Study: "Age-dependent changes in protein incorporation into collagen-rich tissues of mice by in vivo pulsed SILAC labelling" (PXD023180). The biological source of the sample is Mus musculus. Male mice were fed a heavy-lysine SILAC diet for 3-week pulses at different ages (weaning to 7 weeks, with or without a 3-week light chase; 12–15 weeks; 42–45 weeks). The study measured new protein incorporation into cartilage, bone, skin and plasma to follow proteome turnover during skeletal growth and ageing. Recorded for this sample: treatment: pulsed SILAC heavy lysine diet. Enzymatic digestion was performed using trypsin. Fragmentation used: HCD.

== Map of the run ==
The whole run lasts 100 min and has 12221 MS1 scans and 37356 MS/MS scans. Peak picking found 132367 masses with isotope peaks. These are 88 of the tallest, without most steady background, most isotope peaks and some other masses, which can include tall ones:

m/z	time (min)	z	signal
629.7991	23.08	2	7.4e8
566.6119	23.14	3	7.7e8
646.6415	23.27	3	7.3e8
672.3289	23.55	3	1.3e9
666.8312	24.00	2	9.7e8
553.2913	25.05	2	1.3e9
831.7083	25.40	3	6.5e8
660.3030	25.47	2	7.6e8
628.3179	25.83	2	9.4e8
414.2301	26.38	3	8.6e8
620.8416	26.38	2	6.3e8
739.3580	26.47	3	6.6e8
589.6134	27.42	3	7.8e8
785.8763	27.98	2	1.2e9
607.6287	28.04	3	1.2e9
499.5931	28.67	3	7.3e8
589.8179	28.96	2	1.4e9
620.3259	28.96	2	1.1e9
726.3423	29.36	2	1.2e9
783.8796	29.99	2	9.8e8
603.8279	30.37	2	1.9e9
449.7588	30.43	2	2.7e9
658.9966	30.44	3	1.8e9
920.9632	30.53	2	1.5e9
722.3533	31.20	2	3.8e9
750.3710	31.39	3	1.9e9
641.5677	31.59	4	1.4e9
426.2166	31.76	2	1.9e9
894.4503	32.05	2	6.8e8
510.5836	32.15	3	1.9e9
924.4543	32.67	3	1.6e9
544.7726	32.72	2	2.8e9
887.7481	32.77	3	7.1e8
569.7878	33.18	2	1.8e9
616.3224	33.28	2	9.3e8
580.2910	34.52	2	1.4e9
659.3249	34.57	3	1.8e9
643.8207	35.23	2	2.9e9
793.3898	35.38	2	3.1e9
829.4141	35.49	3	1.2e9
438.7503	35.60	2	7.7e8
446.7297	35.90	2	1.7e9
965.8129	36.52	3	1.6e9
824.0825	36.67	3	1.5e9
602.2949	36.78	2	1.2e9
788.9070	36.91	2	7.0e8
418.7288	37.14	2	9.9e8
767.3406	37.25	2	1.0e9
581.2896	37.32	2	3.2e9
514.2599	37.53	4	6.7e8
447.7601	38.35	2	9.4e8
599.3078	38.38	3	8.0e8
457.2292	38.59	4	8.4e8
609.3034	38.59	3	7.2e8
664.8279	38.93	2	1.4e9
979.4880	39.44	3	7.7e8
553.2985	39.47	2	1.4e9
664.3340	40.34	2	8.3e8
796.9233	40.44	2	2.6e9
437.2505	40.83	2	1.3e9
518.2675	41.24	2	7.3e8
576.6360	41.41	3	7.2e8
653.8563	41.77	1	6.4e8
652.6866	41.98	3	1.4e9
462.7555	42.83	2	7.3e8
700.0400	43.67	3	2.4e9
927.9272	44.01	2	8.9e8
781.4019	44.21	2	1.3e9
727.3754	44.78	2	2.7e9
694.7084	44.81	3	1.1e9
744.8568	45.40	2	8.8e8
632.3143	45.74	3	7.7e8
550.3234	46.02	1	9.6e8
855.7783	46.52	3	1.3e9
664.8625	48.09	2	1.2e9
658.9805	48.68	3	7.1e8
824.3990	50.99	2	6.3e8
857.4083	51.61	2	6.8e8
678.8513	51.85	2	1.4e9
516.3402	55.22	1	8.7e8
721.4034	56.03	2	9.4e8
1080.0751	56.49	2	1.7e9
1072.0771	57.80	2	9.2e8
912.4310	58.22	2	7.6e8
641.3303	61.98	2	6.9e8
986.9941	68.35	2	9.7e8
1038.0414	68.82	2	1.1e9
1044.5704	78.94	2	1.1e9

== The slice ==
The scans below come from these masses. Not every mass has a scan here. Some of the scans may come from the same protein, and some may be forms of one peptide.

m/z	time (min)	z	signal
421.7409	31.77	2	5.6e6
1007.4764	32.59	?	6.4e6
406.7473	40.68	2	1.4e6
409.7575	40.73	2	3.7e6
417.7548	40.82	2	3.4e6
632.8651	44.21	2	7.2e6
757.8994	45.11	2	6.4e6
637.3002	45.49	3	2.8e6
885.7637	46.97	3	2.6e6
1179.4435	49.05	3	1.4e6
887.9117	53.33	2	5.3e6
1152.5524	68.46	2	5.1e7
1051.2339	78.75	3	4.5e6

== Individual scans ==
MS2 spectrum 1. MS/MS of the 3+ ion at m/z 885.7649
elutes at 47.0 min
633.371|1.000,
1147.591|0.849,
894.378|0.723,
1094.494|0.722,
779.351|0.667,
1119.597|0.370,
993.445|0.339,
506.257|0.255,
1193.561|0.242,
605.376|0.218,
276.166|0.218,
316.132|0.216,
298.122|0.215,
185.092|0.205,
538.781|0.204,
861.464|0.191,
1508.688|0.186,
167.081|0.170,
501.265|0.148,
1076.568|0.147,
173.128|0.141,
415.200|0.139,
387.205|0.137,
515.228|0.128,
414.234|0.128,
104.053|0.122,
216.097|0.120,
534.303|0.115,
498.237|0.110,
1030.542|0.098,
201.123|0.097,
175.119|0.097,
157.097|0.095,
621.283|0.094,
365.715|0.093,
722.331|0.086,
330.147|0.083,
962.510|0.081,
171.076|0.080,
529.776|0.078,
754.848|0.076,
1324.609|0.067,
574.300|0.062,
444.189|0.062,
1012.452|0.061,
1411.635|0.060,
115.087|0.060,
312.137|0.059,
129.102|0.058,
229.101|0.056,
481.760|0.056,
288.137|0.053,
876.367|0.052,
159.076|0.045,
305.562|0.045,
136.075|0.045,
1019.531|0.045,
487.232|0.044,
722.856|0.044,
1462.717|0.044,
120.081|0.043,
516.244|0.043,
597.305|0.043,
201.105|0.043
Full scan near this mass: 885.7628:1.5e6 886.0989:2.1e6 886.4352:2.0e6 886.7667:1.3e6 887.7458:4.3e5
Top hit: RITYVPMTGGAPSMVTVDGTDTETR (confidence 99%)
Protein: Tenascin (Tnc, Q80YX1)
Matched peaks: 104.053 immonium M, 136.075 immonium Y, 157.097 int PS-28, 159.076 int TG, 167.081 int PS-18, 173.128 int VT-28, 175.119 y1, 185.092 int PS, 201.105 int PM-28, 201.123 int VT, 216.097 int TGG, 229.101 int PM, 276.166 y2, 298.122 int PSM-18, 312.137 int PMT-18, 316.132 int PSM, 330.147 int PMT, 365.715 b6^2, 415.200 int PSMV, 444.189 int PMTGG, 481.760 b8^2, 501.265 b9-18^2, 506.257 y4, 515.228 int PMTGGA, 529.776 b10-18^2, 534.303 b4, 538.781 b10^2, 574.300 b11^2, 605.376 a5, 621.283 y5, 633.371 b5, 722.331 y6, 722.856 b14-18^2, 754.848 y14^2, 779.351 y7, 861.464 b7, 876.367 y8-18, 894.378 y8, 962.510 b8, 993.445 y9, 1019.531 b9, 1094.494 y10, 1119.597 a11, 1147.591 b11, 1193.561 y11, 1324.609 y12, 1411.635 y13, 1462.717 b14, 1508.688 y14

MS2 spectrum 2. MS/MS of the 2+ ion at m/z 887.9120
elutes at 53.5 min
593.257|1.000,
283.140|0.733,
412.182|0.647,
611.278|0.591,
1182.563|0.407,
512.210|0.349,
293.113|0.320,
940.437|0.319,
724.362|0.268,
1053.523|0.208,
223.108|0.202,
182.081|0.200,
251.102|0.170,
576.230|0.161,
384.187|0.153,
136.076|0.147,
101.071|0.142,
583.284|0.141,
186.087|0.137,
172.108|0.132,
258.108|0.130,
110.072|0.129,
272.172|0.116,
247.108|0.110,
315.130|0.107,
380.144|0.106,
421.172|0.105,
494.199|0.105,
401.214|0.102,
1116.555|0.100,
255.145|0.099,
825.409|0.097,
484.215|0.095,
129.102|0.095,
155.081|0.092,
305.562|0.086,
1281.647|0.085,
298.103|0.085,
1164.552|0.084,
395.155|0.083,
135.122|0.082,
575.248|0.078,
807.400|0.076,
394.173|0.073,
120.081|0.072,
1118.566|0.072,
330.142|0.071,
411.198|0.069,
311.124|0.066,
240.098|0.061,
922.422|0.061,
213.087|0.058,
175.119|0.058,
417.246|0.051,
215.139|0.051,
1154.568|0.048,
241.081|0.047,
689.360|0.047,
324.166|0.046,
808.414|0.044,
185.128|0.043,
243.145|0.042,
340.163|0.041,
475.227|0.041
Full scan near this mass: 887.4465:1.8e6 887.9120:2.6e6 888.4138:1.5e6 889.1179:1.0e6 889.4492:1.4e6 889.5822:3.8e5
Top hit: DATSHVLTDLEPGQEY (confidence 99%)
Protein: Tenascin (Tnc, Q80YX1)
Matched peaks: 101.071 immonium Q, 110.072 immonium H, 136.076 immonium Y, 155.081 int PG, 182.081 y1, 186.087 int GQ, 215.139 int LT, 240.098 int QE-18, 258.108 int QE, 283.140 int PGQ, 293.113 y2-18, 311.124 y2, 315.130 int GQE, 324.166 int SHV, 412.182 int EPGQ, 421.172 y3-18, 484.215 a5, 494.199 b5-18, 512.210 b5, 575.248 y5-18, 576.230 y5-17, 583.284 a6, 593.257 y5, 611.278 b6, 724.362 b7, 807.400 b8-18, 825.409 b8, 922.422 b9-18, 940.437 b9, 1053.523 b10, 1154.568 a11, 1164.552 y10, 1182.563 b11

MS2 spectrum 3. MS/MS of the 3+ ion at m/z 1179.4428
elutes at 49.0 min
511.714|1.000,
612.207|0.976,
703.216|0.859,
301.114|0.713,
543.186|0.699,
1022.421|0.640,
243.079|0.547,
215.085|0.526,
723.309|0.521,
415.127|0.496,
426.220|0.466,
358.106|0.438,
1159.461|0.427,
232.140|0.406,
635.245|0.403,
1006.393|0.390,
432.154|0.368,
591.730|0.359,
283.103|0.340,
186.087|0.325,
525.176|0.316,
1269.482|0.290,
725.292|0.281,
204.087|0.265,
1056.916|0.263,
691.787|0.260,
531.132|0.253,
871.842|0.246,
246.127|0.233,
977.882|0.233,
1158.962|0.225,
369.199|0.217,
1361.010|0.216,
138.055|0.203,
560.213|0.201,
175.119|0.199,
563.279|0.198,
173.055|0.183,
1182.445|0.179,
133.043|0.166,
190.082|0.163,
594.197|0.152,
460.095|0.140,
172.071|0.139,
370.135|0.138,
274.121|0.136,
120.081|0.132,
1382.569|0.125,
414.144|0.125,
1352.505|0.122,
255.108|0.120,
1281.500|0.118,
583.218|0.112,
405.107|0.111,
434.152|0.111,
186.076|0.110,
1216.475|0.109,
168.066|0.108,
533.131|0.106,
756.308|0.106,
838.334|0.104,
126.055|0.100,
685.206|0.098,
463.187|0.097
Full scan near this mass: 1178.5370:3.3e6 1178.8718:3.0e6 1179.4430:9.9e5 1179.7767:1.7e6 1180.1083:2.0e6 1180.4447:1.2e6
Top hit: C[+39.9949]VDGQC[+57.0215]IC[+57.0215]EDGFTGPDC[+57.0215]AELSC[+57.0215]PSDC[+57.0215]HGHGR (confidence 75%)
Protein: Tenascin (Tnc, Q80YX1), if the peptide is right
Matched peaks: 120.081 immonium F, 133.043 immonium C(cam), 173.055 int DG, 175.119 y1, 186.087 int GQ, 215.085 a2, 232.140 y2, 243.079 b2, 246.127 int C[+57.0215]I-28, 274.121 int C[+57.0215]I, 301.114 int DGQ, 358.106 b3, 369.199 y3, 405.107 int C[+57.0215]ED, 415.127 b4, 426.220 y4, 432.154 int SC[+57.0215]PS, 434.152 int C[+57.0215]IC[+57.0215], 463.187 y8^2, 511.714 y9^2, 525.176 b5-18, 543.186 b5, 563.279 y5, 583.218 y10-17^2, 591.730 y10^2, 635.245 y11^2, 685.206 b6-18, 691.787 y12^2, 703.216 b6, 723.309 y6, 756.308 y13^2, 838.334 y7, 871.842 y15^2, 977.882 y17^2, 1006.393 y18^2, 1022.421 y9, 1056.916 y19^2, 1158.962 y21^2, 1159.461 y21^2 13C, 1182.445 y10, 1216.475 y22^2, 1269.482 y11, 1352.505 y24-17^2, 1361.010 y24^2, 1382.569 y12

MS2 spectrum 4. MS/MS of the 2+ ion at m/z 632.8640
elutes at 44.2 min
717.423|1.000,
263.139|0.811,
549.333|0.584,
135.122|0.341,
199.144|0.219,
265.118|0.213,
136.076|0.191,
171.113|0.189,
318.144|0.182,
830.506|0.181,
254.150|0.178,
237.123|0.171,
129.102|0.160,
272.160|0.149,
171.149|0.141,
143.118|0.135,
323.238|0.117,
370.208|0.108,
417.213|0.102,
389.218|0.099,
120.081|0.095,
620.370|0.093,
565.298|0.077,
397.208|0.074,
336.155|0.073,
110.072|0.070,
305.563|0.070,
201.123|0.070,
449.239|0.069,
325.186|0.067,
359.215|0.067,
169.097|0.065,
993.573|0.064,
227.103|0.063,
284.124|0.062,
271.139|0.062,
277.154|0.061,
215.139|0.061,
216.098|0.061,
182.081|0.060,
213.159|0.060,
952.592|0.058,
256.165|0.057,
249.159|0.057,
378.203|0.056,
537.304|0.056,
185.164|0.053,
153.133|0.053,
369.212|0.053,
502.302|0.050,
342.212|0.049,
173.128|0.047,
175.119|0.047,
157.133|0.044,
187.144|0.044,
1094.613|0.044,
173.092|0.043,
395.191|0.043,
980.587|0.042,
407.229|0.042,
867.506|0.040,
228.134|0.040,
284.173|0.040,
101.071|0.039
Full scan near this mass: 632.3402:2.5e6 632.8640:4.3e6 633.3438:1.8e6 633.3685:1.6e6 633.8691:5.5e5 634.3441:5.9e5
Top hit: VATYLPAPEGLK[+6.0201] (confidence 99%)
Protein: Tenascin (Tnc, Q80YX1)
Matched peaks: 135.122 y1-18, 136.076 immonium Y, 143.118 a2, 153.133 y1, 169.097 int PA, 171.113 b2, 173.092 int AT, 227.103 int PE, 237.123 int TY-28, 249.159 int YL-28, 254.150 b3-18, 265.118 int TY, 272.160 b3, 277.154 int YL, 284.124 int PEG, 318.144 int ATY-18, 323.238 y3, 336.155 int ATY, 359.215 y7^2, 378.203 int TYL, 395.191 int PAPE, 397.208 int PEGL, 417.213 b4-18, 449.239 int ATYL, 549.333 y5, 565.298 int PAPEGL, 620.370 y6, 717.423 y7, 830.506 y8, 993.573 y9, 1094.613 y10

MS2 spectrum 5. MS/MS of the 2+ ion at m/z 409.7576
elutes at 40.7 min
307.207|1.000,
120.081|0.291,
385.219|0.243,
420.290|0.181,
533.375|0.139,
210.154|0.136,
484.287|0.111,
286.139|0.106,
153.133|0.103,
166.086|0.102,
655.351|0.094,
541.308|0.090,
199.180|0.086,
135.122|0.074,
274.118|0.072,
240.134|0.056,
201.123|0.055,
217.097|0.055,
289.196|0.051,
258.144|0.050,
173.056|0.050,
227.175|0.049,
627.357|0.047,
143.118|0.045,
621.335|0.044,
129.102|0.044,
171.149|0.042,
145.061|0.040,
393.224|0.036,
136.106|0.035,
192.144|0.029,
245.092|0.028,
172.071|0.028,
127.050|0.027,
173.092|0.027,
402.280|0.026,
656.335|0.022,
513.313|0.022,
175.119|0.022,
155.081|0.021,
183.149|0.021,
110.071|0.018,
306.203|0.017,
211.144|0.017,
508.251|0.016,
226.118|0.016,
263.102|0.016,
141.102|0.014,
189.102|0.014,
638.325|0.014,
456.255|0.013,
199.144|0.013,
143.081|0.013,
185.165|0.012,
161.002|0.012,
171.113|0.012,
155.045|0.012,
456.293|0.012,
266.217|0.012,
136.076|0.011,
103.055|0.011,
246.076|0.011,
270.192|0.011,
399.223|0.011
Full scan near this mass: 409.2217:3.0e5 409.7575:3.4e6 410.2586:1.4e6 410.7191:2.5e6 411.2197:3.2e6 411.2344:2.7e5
Top hit: AVDIPGLK[+6.0201] (confidence 98%)
Protein: Tenascin (Tnc, Q80YX1)
Matched peaks: 135.122 y1-18, 136.106 y1-17, 143.118 a2, 153.133 y1, 171.113 b2, 258.144 a3, 266.217 y2, 286.139 b3, 399.223 b4, 402.280 y4-18, 420.290 y4, 533.375 y5

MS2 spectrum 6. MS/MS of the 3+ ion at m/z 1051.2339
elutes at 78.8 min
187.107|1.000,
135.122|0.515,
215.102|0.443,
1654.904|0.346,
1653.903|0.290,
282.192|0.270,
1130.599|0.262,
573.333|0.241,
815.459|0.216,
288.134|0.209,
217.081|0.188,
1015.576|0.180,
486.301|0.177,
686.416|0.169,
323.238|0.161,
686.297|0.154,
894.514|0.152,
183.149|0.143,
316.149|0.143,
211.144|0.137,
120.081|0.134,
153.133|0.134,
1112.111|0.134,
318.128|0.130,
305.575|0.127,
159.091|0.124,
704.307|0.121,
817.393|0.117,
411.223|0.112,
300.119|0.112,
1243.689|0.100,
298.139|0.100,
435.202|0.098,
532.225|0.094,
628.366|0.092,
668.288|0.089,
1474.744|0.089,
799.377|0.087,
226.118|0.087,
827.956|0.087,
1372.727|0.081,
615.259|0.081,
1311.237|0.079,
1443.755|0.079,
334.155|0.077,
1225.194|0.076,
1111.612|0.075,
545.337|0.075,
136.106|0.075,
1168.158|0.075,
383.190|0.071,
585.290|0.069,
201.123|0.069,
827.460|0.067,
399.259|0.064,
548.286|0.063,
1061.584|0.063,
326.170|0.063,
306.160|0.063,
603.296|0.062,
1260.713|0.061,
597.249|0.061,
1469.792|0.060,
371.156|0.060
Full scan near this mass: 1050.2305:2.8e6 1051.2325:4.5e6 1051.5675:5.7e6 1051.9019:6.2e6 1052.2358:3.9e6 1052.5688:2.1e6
Top hit: DVTDTTALITWFK[+6.0201]PLAEIDSIELSYGIK[+6.0201] (confidence 99%)
Protein: Tenascin (Tnc, Q80YX1)
Matched peaks: 120.081 immonium F, 135.122 y1-18, 136.106 y1-17, 153.133 y1, 159.091 immonium W, 183.149 int PL-28, 187.107 a2, 201.123 int VT, 211.144 int PL, 215.102 b2, 217.081 int TD, 282.192 int FK[+6.0201], 288.134 int TW, 298.139 b3-18, 300.119 int TDT-18, 306.160 int WF-28, 316.149 b3, 318.128 int TDT, 323.238 y3, 334.155 int WF, 399.259 int TALI, 411.223 int PLAE, 435.202 int TWF, 486.301 y4, 532.225 b5, 548.286 int ITWF, 573.333 y5, 615.259 b6-18, 686.297 b7-18, 686.416 y6, 704.307 b7, 799.377 b8-18, 815.459 y7, 817.393 b8, 827.460 y15^2, 827.956 y15^2 13C, 894.514 y16^2, 1015.576 y9, 1111.612 y19^2, 1112.111 y19^2 13C, 1130.599 y10, 1168.158 y20^2, 1243.689 y11, 1372.727 y12, 1443.755 y13, 1653.903 y15, 1654.904 y15 13C

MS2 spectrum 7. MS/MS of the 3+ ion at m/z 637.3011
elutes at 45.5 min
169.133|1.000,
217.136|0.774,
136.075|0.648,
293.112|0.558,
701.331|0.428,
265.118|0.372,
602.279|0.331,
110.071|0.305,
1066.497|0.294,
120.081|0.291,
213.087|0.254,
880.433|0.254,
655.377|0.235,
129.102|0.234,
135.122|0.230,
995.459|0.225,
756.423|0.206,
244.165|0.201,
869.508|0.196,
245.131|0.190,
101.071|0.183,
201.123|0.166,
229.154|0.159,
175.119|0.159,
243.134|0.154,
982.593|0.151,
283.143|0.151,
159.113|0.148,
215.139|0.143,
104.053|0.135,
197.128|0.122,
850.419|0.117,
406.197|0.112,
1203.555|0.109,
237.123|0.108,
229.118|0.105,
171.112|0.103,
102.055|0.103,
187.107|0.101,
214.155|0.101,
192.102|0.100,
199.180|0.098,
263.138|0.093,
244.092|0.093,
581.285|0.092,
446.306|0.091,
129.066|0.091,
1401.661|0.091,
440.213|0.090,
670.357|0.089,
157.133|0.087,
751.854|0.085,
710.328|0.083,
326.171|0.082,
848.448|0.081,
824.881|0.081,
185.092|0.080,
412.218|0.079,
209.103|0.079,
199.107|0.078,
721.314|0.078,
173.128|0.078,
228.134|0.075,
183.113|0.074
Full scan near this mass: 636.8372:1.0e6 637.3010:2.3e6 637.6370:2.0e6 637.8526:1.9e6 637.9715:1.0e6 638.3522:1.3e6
Top hit: IMYTPTHADGLEMQFR (confidence 99%)
Protein: Tenascin (Tnc, Q80YX1)
Matched peaks: 101.071 immonium Q, 102.055 immonium E, 104.053 immonium M, 110.071 immonium H, 120.081 immonium F, 136.075 immonium Y, 175.119 y1, 217.136 a2, 244.092 int ADG, 245.131 b2, 581.285 y4, 602.279 y10^2, 701.331 y12^2, 710.328 y5, 751.854 y13^2, 824.881 y14-17^2, 880.433 y7, 995.459 y8, 1066.497 y9, 1203.555 y10, 1401.661 y12

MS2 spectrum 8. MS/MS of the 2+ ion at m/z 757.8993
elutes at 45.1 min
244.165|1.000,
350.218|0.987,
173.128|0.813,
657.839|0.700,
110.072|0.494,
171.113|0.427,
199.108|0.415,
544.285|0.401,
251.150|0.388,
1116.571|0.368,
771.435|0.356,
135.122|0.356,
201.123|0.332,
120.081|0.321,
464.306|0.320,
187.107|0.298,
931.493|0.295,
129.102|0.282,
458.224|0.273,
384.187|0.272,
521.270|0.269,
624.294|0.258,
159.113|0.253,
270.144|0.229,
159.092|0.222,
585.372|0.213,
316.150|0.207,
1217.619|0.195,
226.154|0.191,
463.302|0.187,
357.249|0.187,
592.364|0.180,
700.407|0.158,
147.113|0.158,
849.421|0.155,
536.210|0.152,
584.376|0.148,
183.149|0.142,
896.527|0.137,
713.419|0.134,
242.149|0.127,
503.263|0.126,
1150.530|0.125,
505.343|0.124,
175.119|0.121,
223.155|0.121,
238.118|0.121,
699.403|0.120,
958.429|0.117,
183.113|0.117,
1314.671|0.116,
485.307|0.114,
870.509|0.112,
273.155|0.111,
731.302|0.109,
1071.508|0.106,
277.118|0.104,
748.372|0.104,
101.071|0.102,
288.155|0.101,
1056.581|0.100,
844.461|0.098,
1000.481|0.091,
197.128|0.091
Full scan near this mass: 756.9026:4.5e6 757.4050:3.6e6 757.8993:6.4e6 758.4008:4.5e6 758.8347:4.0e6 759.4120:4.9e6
Top hit: SLPTGQSMEVQLPK (confidence 99%)
Protein: Tenascin (Tnc, Q80YX1)
Matched peaks: 101.071 immonium Q, 129.102 y1-18, 147.113 y1, 173.128 a2, 183.113 b2-18, 201.123 b2, 226.154 y2-18, 244.165 y2, 357.249 y3, 384.187 int PTGQ, 485.307 y4, 521.270 y9-18^2, 584.376 y5, 657.839 y12^2, 713.419 y6, 844.461 y7, 931.493 y8, 1116.571 y10, 1217.619 y11, 1314.671 y12

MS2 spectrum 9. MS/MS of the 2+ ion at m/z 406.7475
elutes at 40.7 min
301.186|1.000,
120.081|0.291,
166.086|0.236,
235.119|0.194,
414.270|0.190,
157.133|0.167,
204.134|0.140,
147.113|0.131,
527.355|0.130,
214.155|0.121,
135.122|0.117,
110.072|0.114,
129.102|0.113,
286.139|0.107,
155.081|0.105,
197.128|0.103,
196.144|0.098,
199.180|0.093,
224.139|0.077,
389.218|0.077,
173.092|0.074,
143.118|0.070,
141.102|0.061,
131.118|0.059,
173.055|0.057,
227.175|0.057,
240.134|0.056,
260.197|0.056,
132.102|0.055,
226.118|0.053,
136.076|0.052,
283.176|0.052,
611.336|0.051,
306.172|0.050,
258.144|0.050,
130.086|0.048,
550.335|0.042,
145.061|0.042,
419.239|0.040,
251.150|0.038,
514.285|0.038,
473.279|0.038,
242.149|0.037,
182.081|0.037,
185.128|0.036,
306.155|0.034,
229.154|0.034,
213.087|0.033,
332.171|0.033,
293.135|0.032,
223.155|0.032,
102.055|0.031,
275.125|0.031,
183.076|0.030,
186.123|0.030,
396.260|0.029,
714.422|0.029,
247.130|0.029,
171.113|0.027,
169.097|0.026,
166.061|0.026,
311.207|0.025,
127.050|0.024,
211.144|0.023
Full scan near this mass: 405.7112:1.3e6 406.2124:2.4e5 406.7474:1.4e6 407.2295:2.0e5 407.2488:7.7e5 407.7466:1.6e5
Relative to scan 5, this peptide measures about 6.02 Da lighter. The peaks in common include scan 5's b2 and b3. Moved by the same mass: scan 5's y1 to 147.113, y2 to 260.197, y4 to 414.270, y5 to 527.355.
Top hit: AVDIPGLK (confidence 90%)
Protein: Tenascin (Tnc, Q80YX1)
Matched peaks: 129.102 y1-18, 130.086 y1-17, 143.118 a2, 147.113 y1, 171.113 b2, 258.144 a3, 260.197 y2, 286.139 b3, 396.260 y4-18, 414.270 y4, 527.355 y5

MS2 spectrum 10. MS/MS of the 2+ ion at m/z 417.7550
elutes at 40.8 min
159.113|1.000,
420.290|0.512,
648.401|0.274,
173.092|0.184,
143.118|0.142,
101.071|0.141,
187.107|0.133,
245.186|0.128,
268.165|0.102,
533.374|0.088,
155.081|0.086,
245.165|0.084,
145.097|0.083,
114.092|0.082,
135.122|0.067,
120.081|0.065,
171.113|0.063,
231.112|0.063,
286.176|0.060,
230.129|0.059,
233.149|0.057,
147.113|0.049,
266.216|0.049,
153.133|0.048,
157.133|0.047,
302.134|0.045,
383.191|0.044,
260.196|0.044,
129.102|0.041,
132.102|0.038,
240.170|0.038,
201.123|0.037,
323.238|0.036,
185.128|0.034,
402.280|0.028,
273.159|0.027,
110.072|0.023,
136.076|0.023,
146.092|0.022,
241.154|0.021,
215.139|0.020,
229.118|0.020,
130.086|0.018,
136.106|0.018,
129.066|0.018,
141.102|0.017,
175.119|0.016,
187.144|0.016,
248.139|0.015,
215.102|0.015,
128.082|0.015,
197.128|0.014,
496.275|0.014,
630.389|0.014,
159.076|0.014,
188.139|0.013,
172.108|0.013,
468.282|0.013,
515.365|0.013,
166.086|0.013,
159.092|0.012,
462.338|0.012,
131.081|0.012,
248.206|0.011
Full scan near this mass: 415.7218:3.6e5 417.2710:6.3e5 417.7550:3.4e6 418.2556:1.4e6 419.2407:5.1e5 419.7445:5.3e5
Top hit: SVDLPGLK[+6.0201] (confidence 99%)
Protein: Tenascin (Tnc, Q80YX1)
Matched peaks: 135.122 y1-18, 136.106 y1-17, 143.118 int GL-28, 153.133 y1, 155.081 int PG, 159.113 a2, 171.113 int GL, 187.107 b2, 201.123 int DL-28, 215.102 int VD, 229.118 int DL, 248.206 y2-18, 266.216 y2, 268.165 int LPG, 302.134 b3, 323.238 y3, 383.191 int DLPG, 402.280 y4-18, 420.290 y4, 533.374 y5, 630.389 y6-18, 648.401 y6

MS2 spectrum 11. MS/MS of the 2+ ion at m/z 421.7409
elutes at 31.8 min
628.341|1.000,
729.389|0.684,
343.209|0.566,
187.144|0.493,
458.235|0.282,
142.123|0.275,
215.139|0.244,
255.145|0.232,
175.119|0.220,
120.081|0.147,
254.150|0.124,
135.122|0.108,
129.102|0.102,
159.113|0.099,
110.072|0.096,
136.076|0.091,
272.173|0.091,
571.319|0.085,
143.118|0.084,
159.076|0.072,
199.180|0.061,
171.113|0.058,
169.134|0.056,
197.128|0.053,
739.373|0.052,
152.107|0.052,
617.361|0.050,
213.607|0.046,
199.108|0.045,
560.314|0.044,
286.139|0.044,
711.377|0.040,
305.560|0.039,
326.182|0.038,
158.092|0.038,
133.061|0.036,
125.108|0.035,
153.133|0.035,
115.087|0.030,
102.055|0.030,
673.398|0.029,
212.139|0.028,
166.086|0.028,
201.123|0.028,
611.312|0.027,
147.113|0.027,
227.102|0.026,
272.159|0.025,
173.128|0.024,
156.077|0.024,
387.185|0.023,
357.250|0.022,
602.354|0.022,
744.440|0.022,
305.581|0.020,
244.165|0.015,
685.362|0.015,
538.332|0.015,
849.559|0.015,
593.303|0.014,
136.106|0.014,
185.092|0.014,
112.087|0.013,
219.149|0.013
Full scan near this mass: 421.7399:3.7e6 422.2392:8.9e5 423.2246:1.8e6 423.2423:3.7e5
Top hit: ITGLDAPR (confidence 99%)
Protein: Tenascin (Tnc, Q80YX1)
Matched peaks: 112.087 immonium R-17, 143.118 int GL-28, 158.092 y1-17, 159.076 int TG, 171.113 int GL, 175.119 y1, 187.144 a2, 197.128 b2-18, 215.139 b2, 244.165 a3, 254.150 b3-18, 255.145 y2-17, 272.159 b3, 272.173 y2, 286.139 int GLD, 326.182 y3-17, 343.209 y3, 387.185 int TGLD, 458.235 y4, 611.312 y6-17, 628.341 y6, 711.377 y7-18, 729.389 y7

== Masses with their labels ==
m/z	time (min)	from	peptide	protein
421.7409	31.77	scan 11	ITGLDAPR	Tnc
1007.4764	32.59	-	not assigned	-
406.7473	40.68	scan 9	AVDIPGLK	Tnc
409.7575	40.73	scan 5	AVDIPGLK[+6.0201]	Tnc
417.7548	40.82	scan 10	SVDLPGLK[+6.0201]	Tnc
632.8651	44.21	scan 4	VATYLPAPEGLK[+6.0201]	Tnc
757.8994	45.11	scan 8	SLPTGQSMEVQLPK	Tnc
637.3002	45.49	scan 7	IMYTPTHADGLEMQFR	Tnc
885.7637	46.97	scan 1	RITYVPMTGGAPSMVTVDGTDTETR	Tnc
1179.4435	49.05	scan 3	C[+39.9949]VDGQC[+57.0215]IC[+57.0215]EDGFTGPDC[+57.0215]AELSC[+57.0215]PSDC[+57.0215]HGHGR (uncertain)	Tnc, if the peptide is right
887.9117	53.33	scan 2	DATSHVLTDLEPGQEY	Tnc
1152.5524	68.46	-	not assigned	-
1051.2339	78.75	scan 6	DVTDTTALITWFK[+6.0201]PLAEIDSIELSYGIK[+6.0201]	Tnc

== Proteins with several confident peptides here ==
- Scans 1, 2, 4, 5, 6, 7, 8, 9, 10 and 11: 9 peptides of Tenascin (Tnc, Q80YX1). These scans cover residues 654-669, 708-719, 813-840, 890-897, 1020-1049, 1219-1226, 1310-1317 and 1650-1674 of its 2110 residues. Scan 3 may belong here too.